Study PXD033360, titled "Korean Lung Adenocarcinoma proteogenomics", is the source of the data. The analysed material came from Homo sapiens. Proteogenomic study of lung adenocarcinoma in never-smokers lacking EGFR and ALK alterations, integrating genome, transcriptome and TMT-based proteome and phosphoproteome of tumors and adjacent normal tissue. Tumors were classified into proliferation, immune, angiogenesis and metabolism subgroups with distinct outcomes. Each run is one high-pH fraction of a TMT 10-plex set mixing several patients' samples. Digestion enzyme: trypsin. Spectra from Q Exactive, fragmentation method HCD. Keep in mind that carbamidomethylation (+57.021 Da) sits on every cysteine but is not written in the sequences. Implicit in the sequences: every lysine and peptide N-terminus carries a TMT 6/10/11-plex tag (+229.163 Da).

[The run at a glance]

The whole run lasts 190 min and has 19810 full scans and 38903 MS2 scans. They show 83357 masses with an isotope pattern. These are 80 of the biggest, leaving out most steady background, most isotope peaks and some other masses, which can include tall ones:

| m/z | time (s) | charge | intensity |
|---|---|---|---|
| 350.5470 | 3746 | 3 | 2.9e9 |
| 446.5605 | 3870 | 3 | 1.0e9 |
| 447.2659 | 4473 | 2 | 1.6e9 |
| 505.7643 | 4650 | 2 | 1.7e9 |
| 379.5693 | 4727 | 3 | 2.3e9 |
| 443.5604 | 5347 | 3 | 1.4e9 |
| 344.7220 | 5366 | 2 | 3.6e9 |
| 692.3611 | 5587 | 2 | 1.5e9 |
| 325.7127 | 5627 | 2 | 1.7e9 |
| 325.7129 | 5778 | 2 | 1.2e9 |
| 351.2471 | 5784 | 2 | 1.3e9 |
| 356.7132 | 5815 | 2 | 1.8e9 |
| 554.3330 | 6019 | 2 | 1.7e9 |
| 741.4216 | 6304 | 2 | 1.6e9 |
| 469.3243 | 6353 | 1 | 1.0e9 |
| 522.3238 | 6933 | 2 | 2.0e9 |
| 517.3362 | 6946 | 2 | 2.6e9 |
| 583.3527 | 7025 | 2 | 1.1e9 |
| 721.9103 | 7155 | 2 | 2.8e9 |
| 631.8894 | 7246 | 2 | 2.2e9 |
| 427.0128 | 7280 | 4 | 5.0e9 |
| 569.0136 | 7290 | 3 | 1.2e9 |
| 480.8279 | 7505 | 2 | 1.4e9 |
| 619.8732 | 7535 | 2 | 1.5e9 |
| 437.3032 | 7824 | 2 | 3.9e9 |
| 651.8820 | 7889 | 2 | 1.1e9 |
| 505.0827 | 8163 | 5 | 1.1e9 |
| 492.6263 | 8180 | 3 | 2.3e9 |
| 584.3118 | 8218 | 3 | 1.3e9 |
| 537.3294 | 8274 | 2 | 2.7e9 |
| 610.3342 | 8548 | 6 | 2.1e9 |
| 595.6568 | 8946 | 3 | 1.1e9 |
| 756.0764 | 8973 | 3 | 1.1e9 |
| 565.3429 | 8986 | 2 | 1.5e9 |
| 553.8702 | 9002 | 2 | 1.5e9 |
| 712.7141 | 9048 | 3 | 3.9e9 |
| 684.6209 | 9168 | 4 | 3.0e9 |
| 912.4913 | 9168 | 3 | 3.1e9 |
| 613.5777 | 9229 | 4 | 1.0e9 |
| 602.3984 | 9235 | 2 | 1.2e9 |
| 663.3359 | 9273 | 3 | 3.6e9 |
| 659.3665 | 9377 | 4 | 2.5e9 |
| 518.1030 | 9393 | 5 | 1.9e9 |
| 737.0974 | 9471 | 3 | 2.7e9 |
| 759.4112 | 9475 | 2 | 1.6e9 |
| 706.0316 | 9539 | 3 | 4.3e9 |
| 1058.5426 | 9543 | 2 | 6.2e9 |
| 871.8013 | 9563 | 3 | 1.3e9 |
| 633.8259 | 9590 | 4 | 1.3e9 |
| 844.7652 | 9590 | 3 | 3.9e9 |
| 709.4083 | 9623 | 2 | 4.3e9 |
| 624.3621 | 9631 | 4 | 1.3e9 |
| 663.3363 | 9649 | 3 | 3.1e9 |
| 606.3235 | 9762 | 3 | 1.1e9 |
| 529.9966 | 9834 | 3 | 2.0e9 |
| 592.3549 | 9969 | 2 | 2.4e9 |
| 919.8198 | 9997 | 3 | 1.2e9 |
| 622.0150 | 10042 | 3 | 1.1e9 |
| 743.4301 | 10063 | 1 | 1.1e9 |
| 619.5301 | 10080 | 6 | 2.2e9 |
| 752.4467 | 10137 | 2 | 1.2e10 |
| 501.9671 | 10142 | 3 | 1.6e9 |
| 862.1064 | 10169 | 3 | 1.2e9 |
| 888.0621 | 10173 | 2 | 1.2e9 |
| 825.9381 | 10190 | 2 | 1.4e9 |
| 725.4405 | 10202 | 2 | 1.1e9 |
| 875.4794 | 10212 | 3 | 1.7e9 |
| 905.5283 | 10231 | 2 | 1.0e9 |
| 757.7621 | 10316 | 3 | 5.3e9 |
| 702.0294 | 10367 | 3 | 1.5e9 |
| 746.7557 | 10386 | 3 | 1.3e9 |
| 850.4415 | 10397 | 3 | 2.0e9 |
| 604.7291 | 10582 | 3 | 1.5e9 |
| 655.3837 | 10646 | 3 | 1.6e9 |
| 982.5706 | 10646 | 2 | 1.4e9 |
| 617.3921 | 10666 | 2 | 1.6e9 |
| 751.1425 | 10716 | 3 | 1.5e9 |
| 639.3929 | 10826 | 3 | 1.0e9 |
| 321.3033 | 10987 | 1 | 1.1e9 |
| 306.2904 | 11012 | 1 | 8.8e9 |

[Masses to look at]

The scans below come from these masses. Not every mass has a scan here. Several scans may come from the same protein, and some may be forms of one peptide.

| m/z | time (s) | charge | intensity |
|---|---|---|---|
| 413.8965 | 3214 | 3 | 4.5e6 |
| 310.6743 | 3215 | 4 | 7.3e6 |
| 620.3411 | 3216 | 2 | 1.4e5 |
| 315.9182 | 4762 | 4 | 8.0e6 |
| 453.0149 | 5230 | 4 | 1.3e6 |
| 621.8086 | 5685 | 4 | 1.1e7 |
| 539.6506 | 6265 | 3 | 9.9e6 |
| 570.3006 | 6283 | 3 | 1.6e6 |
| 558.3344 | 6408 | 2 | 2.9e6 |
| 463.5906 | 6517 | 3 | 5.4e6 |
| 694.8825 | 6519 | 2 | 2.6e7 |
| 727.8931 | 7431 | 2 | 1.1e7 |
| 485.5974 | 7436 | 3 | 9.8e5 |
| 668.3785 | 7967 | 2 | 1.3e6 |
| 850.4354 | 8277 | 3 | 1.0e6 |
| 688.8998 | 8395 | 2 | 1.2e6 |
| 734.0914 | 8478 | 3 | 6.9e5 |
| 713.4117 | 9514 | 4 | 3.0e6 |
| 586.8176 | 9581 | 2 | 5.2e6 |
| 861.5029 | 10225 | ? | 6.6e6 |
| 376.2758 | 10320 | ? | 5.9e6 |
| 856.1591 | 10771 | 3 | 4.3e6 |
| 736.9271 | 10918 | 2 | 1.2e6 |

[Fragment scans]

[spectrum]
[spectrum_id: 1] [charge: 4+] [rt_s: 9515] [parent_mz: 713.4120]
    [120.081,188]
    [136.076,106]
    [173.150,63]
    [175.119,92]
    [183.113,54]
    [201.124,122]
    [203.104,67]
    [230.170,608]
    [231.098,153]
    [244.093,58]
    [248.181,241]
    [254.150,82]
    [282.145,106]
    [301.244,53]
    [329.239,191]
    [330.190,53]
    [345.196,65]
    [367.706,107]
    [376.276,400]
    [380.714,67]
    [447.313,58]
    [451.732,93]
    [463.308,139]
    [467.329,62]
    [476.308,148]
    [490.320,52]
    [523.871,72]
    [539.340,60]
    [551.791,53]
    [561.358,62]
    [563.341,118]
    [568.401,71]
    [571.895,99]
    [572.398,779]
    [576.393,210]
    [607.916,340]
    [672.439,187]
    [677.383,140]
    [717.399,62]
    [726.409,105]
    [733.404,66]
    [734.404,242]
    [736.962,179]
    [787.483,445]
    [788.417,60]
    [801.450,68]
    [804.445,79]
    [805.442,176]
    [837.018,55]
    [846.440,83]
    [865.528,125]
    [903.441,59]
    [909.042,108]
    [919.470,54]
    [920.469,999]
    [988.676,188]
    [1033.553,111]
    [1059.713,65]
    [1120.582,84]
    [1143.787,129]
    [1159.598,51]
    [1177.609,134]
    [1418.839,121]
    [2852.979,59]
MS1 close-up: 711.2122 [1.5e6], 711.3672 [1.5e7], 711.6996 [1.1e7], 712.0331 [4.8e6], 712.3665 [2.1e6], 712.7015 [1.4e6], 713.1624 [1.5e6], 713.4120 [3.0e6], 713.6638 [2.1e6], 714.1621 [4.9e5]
Leading candidate: no reliable match

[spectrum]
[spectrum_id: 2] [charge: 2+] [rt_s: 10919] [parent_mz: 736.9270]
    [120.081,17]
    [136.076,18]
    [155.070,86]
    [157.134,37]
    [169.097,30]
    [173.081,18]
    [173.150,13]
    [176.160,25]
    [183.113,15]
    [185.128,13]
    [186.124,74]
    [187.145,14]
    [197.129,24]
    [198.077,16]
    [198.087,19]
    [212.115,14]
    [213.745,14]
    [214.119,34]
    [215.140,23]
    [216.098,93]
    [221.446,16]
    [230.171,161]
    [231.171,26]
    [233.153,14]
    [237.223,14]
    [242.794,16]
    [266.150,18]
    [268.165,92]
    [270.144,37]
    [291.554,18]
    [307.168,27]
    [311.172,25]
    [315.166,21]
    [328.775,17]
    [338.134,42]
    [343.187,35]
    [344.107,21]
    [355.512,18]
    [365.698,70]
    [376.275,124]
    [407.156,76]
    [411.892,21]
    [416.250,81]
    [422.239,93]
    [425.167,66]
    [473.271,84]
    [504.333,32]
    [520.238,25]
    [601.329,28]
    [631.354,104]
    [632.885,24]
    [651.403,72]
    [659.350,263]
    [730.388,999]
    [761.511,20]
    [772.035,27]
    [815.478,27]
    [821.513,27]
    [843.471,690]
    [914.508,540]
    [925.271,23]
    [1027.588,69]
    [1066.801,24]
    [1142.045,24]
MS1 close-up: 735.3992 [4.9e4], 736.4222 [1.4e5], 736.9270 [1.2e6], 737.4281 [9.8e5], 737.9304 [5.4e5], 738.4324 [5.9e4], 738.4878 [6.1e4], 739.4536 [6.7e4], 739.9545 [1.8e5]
Leading candidate: WGWALALTNVI
Confidence: 99%
Protein: Plasma alpha-L-fucosidase (FUCA2, Q9BTY2)
Fragment annotation:
* 231.171 = y2
* 416.250 = b1
* 473.271 = b2
* 659.350 = b3
* 730.388 = b4
* 843.471 = b5
* 914.508 = b6
* 1027.588 = b7
* 631.354 = a3
* 815.478 = a5
* 157.134 = int AL-CO
* 185.128 = int AL
* 186.124 = int NV-CO
* 187.145 = int LT-CO
* 197.129 = int LT-H2O
* 198.087 = int TN-H2O
* 214.119 = int NV
* 215.140 = int LT
* 216.098 = int TN
* 315.166 = int TNV
* 230.171 = intact tag

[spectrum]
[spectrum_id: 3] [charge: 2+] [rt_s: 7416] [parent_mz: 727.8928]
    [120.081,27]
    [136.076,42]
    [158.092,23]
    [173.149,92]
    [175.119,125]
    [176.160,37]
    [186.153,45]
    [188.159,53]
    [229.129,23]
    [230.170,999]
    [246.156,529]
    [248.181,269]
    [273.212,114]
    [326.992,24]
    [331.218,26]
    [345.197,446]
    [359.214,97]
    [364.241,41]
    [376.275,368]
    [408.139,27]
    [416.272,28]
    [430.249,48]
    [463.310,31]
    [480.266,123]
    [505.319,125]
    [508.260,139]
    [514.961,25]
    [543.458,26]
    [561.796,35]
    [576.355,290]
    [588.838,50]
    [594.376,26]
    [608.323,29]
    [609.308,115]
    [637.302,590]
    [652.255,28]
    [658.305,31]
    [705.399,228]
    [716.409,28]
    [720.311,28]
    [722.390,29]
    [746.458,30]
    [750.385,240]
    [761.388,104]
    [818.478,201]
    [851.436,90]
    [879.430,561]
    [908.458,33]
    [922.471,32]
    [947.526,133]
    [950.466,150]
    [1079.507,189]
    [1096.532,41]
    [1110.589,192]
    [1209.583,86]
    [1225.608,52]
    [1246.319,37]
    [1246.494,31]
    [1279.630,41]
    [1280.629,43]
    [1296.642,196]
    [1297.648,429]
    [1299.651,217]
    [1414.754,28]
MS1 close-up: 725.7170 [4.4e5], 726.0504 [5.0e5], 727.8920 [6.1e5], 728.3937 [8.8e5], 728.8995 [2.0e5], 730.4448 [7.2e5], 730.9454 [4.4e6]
Leading candidate: DYELEAEK
Confidence: 99%
Protein: Periplakin (PPL, O60437)
Fragment annotation:
* 376.275 = y1
* 505.319 = y2
* 576.355 = y3
* 705.399 = y4
* 818.478 = y5
* 947.526 = y6
* 1110.589 = y7
* 345.197 = b1
* 508.260 = b2
* 637.302 = b3
* 750.385 = b4
* 879.430 = b5
* 950.466 = b6
* 1079.507 = b7
* 480.266 = a2
* 609.308 = a3
* 722.390 = a4
* 851.436 = a5
* 922.471 = a6
* 136.076 = imm. Y
* 230.170 = intact tag

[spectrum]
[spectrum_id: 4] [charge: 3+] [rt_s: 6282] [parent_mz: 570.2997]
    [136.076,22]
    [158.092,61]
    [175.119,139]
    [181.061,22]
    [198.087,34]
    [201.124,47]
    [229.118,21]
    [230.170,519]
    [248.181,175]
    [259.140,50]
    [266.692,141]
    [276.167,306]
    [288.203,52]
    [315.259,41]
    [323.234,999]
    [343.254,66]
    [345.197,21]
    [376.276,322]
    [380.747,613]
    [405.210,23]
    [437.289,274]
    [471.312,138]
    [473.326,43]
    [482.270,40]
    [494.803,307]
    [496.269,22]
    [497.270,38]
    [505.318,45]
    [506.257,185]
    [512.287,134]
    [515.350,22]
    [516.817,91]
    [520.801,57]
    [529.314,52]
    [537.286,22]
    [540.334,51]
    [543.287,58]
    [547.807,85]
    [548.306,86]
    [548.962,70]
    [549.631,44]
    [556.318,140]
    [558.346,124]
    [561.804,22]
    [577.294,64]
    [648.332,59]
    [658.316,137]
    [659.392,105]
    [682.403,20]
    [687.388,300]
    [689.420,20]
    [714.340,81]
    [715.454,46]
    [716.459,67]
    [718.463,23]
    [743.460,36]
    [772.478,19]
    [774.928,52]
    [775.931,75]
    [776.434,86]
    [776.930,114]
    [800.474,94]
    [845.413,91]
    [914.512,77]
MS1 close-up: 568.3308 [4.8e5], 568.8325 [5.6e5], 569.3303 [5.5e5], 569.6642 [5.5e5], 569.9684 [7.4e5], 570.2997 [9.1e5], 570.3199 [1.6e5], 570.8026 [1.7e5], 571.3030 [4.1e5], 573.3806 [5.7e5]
Leading candidate: LQSEINM[+15.9949]AATETR
Confidence: 90%
Protein: Periplakin (PPL, O60437)
Fragment annotation:
* 175.119 = y1
* 276.167 = y2
* 405.210 = y3
* 506.257 = y4
* 577.294 = y5
* 648.332 = y6
* 343.254 = b1
* 471.312 = b2
* 558.346 = b3
* 687.388 = b4
* 800.474 = b5
* 914.512 = b6
* 158.092 = y1-NH3
* 259.140 = y2-NH3
* 845.413 = y8-CH4SO
* 540.334 = b3-H2O
* 315.259 = a1
* 659.392 = a4
* 772.478 = a5
* 548.962 = prec-CH4SO^3+
* 230.170 = intact tag

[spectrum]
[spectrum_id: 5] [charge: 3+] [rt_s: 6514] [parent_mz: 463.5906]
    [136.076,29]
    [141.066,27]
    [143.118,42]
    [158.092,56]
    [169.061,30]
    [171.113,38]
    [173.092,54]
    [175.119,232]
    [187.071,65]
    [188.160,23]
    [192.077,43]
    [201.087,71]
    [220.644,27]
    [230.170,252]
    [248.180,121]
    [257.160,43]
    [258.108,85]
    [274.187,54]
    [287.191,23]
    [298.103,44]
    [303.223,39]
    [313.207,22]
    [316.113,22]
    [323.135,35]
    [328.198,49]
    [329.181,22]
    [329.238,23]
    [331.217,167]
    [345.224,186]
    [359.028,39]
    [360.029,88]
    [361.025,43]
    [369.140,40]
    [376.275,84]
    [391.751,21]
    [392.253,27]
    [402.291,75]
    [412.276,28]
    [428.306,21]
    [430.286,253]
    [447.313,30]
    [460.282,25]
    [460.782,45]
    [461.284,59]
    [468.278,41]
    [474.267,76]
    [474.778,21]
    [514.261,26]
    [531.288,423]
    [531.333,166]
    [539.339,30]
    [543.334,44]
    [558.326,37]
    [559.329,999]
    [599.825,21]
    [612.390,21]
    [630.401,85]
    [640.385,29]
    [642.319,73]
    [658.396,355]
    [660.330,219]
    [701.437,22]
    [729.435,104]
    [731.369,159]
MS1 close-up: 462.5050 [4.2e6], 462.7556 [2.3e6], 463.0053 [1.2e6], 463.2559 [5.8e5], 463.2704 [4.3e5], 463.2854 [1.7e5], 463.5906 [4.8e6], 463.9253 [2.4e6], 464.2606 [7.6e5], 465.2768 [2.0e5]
Leading candidate: TVEVAEGEAVR
Confidence: 99%
Protein: Protein LYRIC (MTDH, Q86UE4)
Fragment annotation:
* 175.119 = y1
* 274.187 = y2
* 345.224 = y3
* 474.267 = y4
* 531.288 = y5
* 660.330 = y6
* 731.369 = y7
* 331.217 = b1
* 430.286 = b2
* 559.329 = b3
* 658.396 = b4
* 729.435 = b5
* 158.092 = y1-NH3
* 257.160 = y2-NH3
* 328.198 = y3-NH3
* 514.261 = y5-NH3
* 642.319 = y6-H2O
* 412.276 = b2-H2O
* 640.385 = b4-H2O
* 303.223 = a1
* 402.291 = a2
* 531.333 = a3
* 630.401 = a4
* 701.437 = a5
* 143.118 = int VA-CO
* 169.061 = int EG-H2O
* 171.113 = int VA
* 173.092 = int AE-CO
* 187.071 = int EG
* 201.087 = int AE
* 258.108 = int AEG
* 298.103 = int EGE-H2O
* 316.113 = int EGE
* 230.170 = intact tag

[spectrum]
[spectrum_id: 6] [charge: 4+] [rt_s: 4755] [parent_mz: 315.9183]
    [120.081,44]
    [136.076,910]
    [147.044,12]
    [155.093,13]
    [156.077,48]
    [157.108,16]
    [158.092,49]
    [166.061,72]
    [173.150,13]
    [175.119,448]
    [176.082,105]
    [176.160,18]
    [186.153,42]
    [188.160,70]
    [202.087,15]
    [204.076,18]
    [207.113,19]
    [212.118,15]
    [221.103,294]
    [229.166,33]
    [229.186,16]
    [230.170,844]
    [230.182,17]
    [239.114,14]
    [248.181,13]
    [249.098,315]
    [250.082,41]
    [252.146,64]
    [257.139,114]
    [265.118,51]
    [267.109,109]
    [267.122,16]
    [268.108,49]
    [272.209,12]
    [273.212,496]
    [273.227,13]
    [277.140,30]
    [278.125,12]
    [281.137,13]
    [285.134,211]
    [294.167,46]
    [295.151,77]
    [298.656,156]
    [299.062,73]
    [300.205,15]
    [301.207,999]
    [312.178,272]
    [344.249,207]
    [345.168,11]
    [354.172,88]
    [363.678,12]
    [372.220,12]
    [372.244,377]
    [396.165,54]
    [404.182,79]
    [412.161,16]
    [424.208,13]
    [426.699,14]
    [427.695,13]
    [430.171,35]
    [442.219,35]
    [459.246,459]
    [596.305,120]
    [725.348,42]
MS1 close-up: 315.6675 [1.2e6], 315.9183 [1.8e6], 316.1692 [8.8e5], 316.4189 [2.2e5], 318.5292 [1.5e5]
Leading candidate: AAYEHFHR selected as M+1
Confidence: 99%
Protein: Periplakin (PPL, O60437)
Fragment annotation:
* 175.119 = y1
* 312.178 = y2
* 459.246 = y3
* 596.305 = y4
* 298.656 = y4^2+
* 725.348 = y5
* 301.207 = b1
* 372.244 = b2
* 157.108 = y1-H2O
* 158.092 = y1-NH3
* 294.167 = y2-H2O
* 295.151 = y2-NH3
* 442.219 = y3-NH3
* 354.172 = y5-H2O^2+
* 273.212 = a1
* 344.249 = a2
* 239.114 = int EH-CO
* 249.098 = int EH-H2O
* 257.139 = int HF-CO
* 267.109 = int EH
* 285.134 = int HF
* 412.161 = int YEH-H2O
* 430.171 = int YEH
* 120.081 = imm. F
* 136.076 = imm. Y
* 230.170 = intact tag

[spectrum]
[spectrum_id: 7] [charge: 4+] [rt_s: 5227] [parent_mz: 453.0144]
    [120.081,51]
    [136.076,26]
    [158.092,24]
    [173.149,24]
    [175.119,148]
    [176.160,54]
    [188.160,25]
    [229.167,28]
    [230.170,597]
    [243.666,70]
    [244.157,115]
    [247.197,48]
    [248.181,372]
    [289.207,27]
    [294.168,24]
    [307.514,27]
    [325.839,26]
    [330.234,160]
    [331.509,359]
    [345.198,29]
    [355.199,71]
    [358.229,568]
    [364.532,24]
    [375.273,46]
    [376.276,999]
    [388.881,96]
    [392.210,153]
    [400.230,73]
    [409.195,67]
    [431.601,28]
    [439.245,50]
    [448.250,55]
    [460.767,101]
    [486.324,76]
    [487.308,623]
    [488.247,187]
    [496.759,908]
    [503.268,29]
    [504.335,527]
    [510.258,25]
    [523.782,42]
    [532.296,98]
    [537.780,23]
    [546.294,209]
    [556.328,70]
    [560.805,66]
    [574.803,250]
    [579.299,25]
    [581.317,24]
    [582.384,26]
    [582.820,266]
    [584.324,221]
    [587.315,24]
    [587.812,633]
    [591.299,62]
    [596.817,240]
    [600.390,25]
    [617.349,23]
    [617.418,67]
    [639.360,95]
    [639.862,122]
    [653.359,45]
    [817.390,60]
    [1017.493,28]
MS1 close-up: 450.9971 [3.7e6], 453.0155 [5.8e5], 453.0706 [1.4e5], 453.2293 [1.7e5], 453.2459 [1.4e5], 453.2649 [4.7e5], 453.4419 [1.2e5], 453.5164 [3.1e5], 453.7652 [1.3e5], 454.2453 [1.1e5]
Leading candidate: QPEHRDVTLQK
Confidence: 99%
Protein: Periplakin (PPL, O60437)
Fragment annotation:
* 376.276 = y1
* 504.335 = y2
* 617.418 = y3
* 358.229 = b1
* 584.324 = b3
* 439.245 = b5^2+
* 496.759 = b6^2+
* 331.509 = b6^3+
* 546.294 = b7^2+
* 364.532 = b7^3+
* 596.817 = b8^2+
* 653.359 = b9^2+
* 486.324 = y2-H2O
* 487.308 = y2-NH3
* 244.157 = y2-NH3^2+
* 600.390 = y3-NH3
* 488.247 = b6-NH3^2+
* 537.780 = b7-NH3^2+
* 587.812 = b8-H2O^2+
* 330.234 = a1
* 556.328 = a3
* 294.168 = int HR
* 409.195 = int HRD
* 230.170 = intact tag

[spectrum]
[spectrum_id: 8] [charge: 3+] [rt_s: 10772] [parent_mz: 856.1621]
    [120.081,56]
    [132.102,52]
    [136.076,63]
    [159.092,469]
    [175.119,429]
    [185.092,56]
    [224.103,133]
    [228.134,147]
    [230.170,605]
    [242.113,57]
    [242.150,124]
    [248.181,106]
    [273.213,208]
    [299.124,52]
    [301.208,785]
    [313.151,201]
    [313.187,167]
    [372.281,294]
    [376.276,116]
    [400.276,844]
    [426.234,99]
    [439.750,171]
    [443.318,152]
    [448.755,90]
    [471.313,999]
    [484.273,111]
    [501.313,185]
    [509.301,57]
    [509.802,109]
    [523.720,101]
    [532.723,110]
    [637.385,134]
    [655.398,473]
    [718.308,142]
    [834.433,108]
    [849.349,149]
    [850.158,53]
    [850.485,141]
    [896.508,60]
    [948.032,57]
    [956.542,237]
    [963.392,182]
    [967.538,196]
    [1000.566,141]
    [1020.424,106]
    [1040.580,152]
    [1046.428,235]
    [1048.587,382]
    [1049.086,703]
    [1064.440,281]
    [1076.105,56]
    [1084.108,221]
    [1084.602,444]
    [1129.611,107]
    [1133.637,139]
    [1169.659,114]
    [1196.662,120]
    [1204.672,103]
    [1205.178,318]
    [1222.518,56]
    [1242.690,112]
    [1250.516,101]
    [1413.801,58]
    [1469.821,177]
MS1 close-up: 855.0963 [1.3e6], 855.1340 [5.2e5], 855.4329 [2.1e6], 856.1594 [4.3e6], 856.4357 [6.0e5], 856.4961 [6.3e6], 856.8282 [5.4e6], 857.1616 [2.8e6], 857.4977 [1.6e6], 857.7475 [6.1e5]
Leading candidate: AVAPSPSGAIGGLLEQFAR[+14.0157]GVGLR
Confidence: 35%
Runners-up: other (65%)
Protein: Phosphatidylinositol-3,5-bisphosphate 3-phosphatase MTMR14 (MTMR14, Q8NCE2), if the peptide is right
Fragment annotation:
* 175.119 = y1
* 501.313 = y5
* 509.301 = y9^2+
* 956.542 = y19^2+
* 1048.587 = y21^2+
* 1084.108 = y22^2+
* 1133.637 = y23^2+
* 301.208 = b1
* 400.276 = b2
* 471.313 = b3
* 655.398 = b5
* 896.508 = b8
* 967.538 = b9
* 1000.566 = y9-NH3
* 1129.611 = y10-NH3
* 1242.690 = y11-NH3
* 1469.821 = y14-NH3
* 948.032 = y19-NH3^2+
* 637.385 = b5-H2O
* 273.213 = a1
* 372.281 = a2
* 443.318 = a3
* 850.158 = prec-H2O^3+
* 850.485 = prec-NH3^3+
* 185.092 = int PS
* 224.103 = int PSG-H2O
* 228.134 = int IGG
* 242.113 = int PSG
* 242.150 = int GAI
* 313.151 = int PSGA
* 426.234 = int PSGAI
* 120.081 = imm. F
* 230.170 = intact tag
* 1049.086 = y21^2+ iso1
* 1084.602 = y22^2+ iso1

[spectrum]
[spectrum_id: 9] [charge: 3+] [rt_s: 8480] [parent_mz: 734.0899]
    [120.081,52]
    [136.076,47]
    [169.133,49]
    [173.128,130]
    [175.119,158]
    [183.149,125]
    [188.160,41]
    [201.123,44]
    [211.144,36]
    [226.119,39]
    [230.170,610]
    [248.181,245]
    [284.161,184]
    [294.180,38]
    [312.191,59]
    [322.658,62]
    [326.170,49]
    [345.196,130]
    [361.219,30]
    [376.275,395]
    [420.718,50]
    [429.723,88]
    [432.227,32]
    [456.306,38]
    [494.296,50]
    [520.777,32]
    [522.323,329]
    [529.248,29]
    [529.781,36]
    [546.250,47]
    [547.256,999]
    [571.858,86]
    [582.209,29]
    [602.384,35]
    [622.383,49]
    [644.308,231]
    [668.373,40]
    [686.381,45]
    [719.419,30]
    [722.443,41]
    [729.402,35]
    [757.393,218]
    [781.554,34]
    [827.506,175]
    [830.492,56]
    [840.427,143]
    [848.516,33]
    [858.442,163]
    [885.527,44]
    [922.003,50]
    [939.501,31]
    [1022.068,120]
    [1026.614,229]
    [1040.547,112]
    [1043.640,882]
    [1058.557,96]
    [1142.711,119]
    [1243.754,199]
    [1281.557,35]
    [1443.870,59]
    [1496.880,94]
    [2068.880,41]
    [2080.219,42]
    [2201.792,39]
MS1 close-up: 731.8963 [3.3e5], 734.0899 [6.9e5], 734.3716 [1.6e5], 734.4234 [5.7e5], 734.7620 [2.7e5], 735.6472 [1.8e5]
Leading candidate: DSDPITVTVPVEVSRK
Confidence: 99%
Protein: Clusterin (CLU, P10909)
Fragment annotation:
* 376.275 = y1
* 1043.640 = y7
* 522.323 = y7^2+
* 1142.711 = y8
* 571.858 = y8^2+
* 1243.754 = y9
* 622.383 = y9^2+
* 1443.870 = y11
* 722.443 = y11^2+
* 827.506 = y13^2+
* 345.196 = b1
* 432.227 = b2
* 547.256 = b3
* 644.308 = b4
* 757.393 = b5
* 858.442 = b6
* 1058.557 = b8
* 602.384 = y3-NH3
* 830.492 = y5-NH3
* 1026.614 = y7-NH3
* 529.248 = b3-H2O
* 840.427 = b6-H2O
* 939.501 = b7-H2O
* 1040.547 = b8-H2O
* 729.402 = a5
* 173.128 = int TV-CO
* 183.149 = int PI-CO
* 201.123 = int TV
* 211.144 = int PI
* 294.180 = int PIT-H2O
* 312.191 = int PIT
* 326.170 = int DPI
* 668.373 = int PVEVSR
* 230.170 = intact tag

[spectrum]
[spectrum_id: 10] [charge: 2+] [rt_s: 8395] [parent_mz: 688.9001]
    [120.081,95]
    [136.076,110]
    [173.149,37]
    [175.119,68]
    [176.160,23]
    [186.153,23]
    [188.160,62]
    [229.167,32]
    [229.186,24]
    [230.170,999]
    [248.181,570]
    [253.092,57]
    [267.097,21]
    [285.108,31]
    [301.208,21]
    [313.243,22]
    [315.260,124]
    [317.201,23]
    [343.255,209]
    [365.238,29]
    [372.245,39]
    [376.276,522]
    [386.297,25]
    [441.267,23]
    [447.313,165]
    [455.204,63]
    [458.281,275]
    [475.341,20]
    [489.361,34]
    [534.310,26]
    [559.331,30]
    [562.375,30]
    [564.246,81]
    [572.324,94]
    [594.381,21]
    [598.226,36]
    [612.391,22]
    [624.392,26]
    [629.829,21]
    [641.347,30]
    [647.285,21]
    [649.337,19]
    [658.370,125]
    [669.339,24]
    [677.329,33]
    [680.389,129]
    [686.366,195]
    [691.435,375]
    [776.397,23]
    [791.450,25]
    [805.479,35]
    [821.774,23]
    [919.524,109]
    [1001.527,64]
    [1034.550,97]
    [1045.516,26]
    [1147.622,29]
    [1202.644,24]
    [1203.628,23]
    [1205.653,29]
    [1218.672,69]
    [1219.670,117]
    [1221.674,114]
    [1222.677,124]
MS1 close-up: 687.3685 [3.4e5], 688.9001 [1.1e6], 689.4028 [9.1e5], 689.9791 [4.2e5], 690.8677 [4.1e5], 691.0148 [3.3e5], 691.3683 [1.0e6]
Leading candidate: IDNNPFAK
Confidence: 99%
Protein: T-box transcription factor TBX3 (TBX3, O15119) (or a close relative)
Fragment annotation:
* 376.276 = y1
* 447.313 = y2
* 594.381 = y3
* 691.435 = y4
* 805.479 = y5
* 919.524 = y6
* 1034.550 = y7
* 343.255 = b1
* 458.281 = b2
* 572.324 = b3
* 686.366 = b4
* 1001.527 = b7
* 669.339 = b4-NH3
* 315.260 = a1
* 658.370 = a4
* 680.389 = prec-NH3^2+
* 120.081 = imm. F
* 230.170 = intact tag

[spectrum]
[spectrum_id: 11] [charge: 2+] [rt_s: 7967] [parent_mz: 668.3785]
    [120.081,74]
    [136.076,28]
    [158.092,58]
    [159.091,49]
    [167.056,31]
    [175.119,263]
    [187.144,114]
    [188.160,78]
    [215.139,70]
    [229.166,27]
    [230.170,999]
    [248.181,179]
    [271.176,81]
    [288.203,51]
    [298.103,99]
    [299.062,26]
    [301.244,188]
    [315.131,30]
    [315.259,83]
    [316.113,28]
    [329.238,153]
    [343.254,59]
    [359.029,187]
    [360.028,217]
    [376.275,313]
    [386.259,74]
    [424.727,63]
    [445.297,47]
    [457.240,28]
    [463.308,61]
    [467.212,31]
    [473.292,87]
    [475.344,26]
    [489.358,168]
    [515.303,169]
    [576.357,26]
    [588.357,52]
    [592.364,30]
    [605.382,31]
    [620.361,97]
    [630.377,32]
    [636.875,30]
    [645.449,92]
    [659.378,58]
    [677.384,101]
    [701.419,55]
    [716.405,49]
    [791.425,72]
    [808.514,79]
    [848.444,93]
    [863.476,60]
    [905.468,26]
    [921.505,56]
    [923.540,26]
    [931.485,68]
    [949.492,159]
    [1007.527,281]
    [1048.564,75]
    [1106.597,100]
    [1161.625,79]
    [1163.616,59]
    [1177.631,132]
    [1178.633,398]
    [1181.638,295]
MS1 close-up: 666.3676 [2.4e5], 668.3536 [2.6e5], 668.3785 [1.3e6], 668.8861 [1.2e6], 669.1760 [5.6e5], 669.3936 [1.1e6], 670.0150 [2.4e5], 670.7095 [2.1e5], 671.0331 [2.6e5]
Leading candidate: VGSFGNGTVLR
Confidence: 90%
Protein: 2'-5'-oligoadenylate synthase-like protein (OASL, Q15646)
Fragment annotation:
* 175.119 = y1
* 288.203 = y2
* 659.378 = y6
* 716.405 = y7
* 863.476 = y8
* 1007.527 = y10
* 329.238 = b1
* 386.259 = b2
* 473.292 = b3
* 620.361 = b4
* 677.384 = b5
* 791.425 = b6
* 848.444 = b7
* 949.492 = b8
* 1048.564 = b9
* 158.092 = y1-NH3
* 271.176 = y2-NH3
* 931.485 = b8-H2O
* 301.244 = a1
* 445.297 = a3
* 592.364 = a4
* 921.505 = a8
* 120.081 = imm. F
* 230.170 = intact tag

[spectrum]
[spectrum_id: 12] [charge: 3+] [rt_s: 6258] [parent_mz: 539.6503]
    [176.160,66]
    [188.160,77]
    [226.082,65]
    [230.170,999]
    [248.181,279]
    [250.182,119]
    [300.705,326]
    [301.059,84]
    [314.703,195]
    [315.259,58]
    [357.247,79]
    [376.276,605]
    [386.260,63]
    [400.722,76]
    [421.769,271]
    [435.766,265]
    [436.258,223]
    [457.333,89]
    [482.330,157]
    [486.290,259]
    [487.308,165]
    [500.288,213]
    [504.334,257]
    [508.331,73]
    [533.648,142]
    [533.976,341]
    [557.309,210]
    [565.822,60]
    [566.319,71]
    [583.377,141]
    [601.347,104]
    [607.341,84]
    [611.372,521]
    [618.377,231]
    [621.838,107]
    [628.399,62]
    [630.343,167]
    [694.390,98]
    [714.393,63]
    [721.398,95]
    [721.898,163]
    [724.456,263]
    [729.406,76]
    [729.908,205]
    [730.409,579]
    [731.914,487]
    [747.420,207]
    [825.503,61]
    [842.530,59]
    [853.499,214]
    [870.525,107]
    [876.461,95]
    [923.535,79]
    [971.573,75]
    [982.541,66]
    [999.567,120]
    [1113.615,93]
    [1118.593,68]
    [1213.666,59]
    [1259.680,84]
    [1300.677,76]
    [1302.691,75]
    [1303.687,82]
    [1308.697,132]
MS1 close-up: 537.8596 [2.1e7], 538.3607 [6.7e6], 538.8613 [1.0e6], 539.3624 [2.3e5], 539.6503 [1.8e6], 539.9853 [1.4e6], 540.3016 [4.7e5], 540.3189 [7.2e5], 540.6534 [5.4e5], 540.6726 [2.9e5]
Leading candidate: LREIEENQK
Confidence: 99%
Protein: Structural maintenance of chromosomes protein 1A (SMC1A, Q14683)
Fragment annotation:
* 376.276 = y1
* 504.334 = y2
* 618.377 = y3
* 747.420 = y4
* 876.461 = y5
* 1118.593 = y7
* 250.182 = b2^2+
* 628.399 = b3
* 314.703 = b3^2+
* 870.525 = b5
* 435.766 = b5^2+
* 999.567 = b6
* 500.288 = b6^2+
* 1113.615 = b7
* 557.309 = b7^2+
* 487.308 = y2-NH3
* 601.347 = y3-NH3
* 729.406 = y4-H2O
* 482.330 = b2-NH3
* 611.372 = b3-NH3
* 724.456 = b4-NH3
* 853.499 = b5-NH3
* 982.541 = b6-NH3
* 315.259 = a1
* 842.530 = a5
* 971.573 = a6
* 533.648 = prec-H2O^3+
* 533.976 = prec-NH3^3+
* 230.170 = intact tag

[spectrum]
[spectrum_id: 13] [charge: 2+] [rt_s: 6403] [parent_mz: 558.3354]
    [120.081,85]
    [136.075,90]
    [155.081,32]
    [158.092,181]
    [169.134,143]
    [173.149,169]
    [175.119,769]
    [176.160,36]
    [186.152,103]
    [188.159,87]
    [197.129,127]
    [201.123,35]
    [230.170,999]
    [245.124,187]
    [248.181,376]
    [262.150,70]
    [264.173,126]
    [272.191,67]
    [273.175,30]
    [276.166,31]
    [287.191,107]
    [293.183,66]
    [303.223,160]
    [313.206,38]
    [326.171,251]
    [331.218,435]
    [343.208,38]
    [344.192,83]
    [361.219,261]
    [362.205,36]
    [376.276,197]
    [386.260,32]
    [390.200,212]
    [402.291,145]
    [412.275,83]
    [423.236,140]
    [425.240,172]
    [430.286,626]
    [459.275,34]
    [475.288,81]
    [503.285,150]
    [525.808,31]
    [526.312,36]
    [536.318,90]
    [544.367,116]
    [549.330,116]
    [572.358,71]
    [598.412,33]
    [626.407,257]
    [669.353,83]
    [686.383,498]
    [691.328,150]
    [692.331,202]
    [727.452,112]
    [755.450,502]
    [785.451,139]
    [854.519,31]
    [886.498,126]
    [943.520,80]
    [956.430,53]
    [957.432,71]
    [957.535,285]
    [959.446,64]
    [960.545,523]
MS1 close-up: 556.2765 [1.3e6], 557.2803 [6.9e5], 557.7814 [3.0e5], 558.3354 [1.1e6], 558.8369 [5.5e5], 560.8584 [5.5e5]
Leading candidate: TVPVEVSR
Confidence: 99%
Protein: Clusterin (CLU, P10909)
Fragment annotation:
* 175.119 = y1
* 262.150 = y2
* 361.219 = y3
* 686.383 = y6
* 785.451 = y7
* 331.218 = b1
* 430.286 = b2
* 626.407 = b4
* 755.450 = b5
* 854.519 = b6
* 158.092 = y1-NH3
* 245.124 = y2-NH3
* 343.208 = y3-H2O
* 344.192 = y3-NH3
* 669.353 = y6-NH3
* 412.275 = b2-H2O
* 303.223 = a1
* 402.291 = a2
* 598.412 = a4
* 727.452 = a5
* 549.330 = prec-H2O^2+
* 169.134 = int VP-CO
* 197.129 = int VP
* 326.171 = int PVE
* 425.240 = int VPVE
* 230.170 = intact tag

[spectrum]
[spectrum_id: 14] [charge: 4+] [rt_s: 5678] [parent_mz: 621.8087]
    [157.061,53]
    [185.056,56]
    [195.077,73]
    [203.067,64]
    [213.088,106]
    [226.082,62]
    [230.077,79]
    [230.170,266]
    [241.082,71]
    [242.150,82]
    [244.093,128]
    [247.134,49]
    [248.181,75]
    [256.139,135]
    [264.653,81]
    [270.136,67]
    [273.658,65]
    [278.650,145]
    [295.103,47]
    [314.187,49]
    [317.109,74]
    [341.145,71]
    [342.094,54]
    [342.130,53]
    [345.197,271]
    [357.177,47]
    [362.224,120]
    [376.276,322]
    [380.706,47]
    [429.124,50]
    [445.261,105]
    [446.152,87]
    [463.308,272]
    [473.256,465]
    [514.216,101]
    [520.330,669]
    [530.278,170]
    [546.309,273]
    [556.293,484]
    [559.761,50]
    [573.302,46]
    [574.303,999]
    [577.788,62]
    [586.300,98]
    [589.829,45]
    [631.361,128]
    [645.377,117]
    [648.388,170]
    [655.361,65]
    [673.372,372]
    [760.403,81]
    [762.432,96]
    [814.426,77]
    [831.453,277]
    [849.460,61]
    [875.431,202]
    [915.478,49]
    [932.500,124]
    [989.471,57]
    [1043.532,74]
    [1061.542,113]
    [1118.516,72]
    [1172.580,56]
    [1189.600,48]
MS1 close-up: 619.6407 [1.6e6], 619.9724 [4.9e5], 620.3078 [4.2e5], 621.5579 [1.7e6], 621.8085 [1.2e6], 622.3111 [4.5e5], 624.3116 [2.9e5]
Leading candidate: DQTVSDNELQEM[+15.9949]SNQGSK
Confidence: 90%
Protein: Clusterin (CLU, P10909)
Fragment annotation:
* 376.276 = y1
* 463.308 = y2
* 520.330 = y3
* 648.388 = y4
* 762.432 = y5
* 849.460 = y6
* 345.197 = b1
* 473.256 = b2
* 574.303 = b3
* 673.372 = b4
* 760.403 = b5
* 875.431 = b6
* 989.471 = b7
* 1118.516 = b8
* 631.361 = y4-NH3
* 831.453 = y6-H2O
* 932.500 = y7-CH4SO
* 1061.542 = y8-CH4SO
* 1189.600 = y9-CH4SO
* 556.293 = b3-H2O
* 655.361 = b4-H2O
* 445.261 = a2
* 546.309 = a3
* 645.377 = a4
* 185.056 = int SD-H2O
* 203.067 = int SD
* 226.082 = int NE-H2O
* 230.077 = int DN
* 242.150 = int LQ
* 244.093 = int NE
* 317.109 = int SDN
* 357.177 = int NEL
* 446.152 = int SDNE
* 230.170 = intact tag

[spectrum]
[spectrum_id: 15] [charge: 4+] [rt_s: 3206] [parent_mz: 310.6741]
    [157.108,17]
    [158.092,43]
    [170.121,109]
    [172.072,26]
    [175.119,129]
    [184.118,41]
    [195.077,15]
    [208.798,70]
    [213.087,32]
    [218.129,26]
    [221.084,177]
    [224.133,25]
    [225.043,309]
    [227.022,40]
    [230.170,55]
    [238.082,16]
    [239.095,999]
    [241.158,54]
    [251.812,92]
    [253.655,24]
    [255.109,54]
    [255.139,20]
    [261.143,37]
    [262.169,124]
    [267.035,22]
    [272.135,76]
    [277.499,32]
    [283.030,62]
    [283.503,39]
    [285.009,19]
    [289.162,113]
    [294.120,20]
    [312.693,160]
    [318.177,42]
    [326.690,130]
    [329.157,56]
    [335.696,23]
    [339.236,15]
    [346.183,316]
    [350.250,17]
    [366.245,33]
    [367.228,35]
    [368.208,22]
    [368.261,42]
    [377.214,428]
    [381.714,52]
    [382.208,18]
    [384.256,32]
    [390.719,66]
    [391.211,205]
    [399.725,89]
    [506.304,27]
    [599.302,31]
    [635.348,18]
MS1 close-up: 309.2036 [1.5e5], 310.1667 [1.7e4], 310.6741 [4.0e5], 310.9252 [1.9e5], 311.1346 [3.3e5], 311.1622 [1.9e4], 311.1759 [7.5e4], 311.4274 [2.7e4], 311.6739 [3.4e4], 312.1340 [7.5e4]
Leading candidate: HREEIGNR
Confidence: 99%
Protein: G-rich sequence factor 1 (GRSF1, Q12849)
Fragment annotation:
* 175.119 = y1
* 289.162 = y2
* 346.183 = y3
* 367.228 = b1
* 184.118 = b1^2+
* 262.169 = b2^2+
* 326.690 = b3^2+
* 218.129 = b3^3+
* 391.211 = b4^2+
* 261.143 = b4^3+
* 157.108 = y1-H2O
* 158.092 = y1-NH3
* 272.135 = y2-NH3
* 329.157 = y3-NH3
* 506.304 = b2-NH3
* 253.655 = b2-NH3^2+
* 635.348 = b3-NH3
* 318.177 = b3-NH3^2+
* 382.208 = b4-H2O^2+
* 339.236 = a1
* 230.170 = intact tag

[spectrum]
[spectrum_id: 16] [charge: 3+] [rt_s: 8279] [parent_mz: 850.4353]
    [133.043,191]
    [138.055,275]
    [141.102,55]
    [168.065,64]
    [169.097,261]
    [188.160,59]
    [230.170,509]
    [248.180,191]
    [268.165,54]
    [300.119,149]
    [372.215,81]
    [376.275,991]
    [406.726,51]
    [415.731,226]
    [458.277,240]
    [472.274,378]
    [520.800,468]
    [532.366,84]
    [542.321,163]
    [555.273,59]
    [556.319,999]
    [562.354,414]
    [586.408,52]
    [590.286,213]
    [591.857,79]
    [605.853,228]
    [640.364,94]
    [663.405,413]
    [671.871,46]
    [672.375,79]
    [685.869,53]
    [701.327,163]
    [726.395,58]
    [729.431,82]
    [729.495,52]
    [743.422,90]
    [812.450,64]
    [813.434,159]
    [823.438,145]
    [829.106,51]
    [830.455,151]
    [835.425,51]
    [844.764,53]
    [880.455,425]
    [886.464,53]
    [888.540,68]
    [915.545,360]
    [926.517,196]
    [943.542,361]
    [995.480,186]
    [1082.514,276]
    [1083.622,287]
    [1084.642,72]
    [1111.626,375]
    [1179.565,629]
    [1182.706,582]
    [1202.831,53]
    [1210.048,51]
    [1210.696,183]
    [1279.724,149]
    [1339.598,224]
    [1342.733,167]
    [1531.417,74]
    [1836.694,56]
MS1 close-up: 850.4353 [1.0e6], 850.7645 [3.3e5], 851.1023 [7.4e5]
Leading candidate: REVESLPAVCPSDGCTWK
Confidence: 99%
Protein: TNF receptor-associated factor 2 (TRAF2, Q12933)
Fragment annotation:
* 376.275 = y1
* 562.354 = y2
* 663.405 = y3
* 823.438 = y4
* 880.455 = y5
* 995.480 = y6
* 1082.514 = y7
* 1179.565 = y8
* 590.286 = y8^2+
* 1339.598 = y9
* 743.422 = b4
* 372.215 = b4^2+
* 830.455 = b5
* 415.731 = b5^2+
* 943.542 = b6
* 472.274 = b6^2+
* 520.800 = b7^2+
* 1111.626 = b8
* 556.319 = b8^2+
* 1210.696 = b9
* 605.853 = b9^2+
* 685.869 = b10^2+
* 835.425 = b13^2+
* 726.395 = b4-NH3
* 812.450 = b5-H2O
* 813.434 = b5-NH3
* 406.726 = b5-H2O^2+
* 926.517 = b6-NH3
* 915.545 = a6
* 1182.706 = a9
* 844.764 = prec-NH3^3+
* 141.102 = int PA-CO
* 169.097 = int PA
* 268.165 = int PAV
* 300.119 = int PSD
* 133.043 = imm. C(cam)
* 230.170 = intact tag

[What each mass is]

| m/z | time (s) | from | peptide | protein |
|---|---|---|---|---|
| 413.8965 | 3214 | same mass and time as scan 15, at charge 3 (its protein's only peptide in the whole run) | HREEIGNR | GRSF1 (rests on one peptide) |
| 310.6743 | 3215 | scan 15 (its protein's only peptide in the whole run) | HREEIGNR | GRSF1 (rests on one peptide) |
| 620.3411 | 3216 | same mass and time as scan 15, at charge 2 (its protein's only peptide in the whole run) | HREEIGNR | GRSF1 (rests on one peptide) |
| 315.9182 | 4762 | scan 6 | AAYEHFHR selected as M+1 | PPL |
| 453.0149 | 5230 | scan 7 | QPEHRDVTLQK | PPL |
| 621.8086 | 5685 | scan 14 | DQTVSDNELQEM[+15.9949]SNQGSK | CLU |
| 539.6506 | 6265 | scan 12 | LREIEENQK | SMC1A |
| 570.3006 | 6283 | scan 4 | LQSEINM[+15.9949]AATETR | PPL |
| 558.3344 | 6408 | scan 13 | TVPVEVSR | CLU |
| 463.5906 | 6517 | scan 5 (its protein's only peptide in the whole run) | TVEVAEGEAVR | MTDH (rests on one peptide) |
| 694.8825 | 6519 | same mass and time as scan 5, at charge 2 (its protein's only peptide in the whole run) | TVEVAEGEAVR | MTDH (rests on one peptide) |
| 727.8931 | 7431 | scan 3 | DYELEAEK | PPL |
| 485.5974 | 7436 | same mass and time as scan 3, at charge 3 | DYELEAEK | PPL |
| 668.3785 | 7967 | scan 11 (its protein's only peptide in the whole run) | VGSFGNGTVLR | OASL (rests on one peptide) |
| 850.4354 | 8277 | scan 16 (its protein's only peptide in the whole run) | REVESLPAVCPSDGCTWK | TRAF2 (rests on one peptide) |
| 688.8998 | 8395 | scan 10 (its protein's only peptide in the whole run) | IDNNPFAK | TBX3 (or a close relative) (rests on one peptide) |
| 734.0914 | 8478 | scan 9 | DSDPITVTVPVEVSRK | CLU |
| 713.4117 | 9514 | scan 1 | unassigned | - |
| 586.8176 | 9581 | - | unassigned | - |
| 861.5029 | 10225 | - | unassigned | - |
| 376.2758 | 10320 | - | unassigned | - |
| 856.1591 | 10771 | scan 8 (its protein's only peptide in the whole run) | AVAPSPSGAIGGLLEQFAR[+14.0157]GVGLR (only a guess) | MTMR14, if the peptide is right (rests on one peptide) |
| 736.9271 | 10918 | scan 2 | WGWALALTNVI | FUCA2 |

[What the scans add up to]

- Scans 3, 4, 6 and 7: 4 peptides of Periplakin (PPL, O60437). These scans cover residues 64-74, 730-737, 800-807 and 1582-1594 of its 1756 residues.
- Scans 9, 13 and 14: 3 peptides of Clusterin (CLU, P10909). These scans cover residues 23-40 and 411-426 of its 449 residues.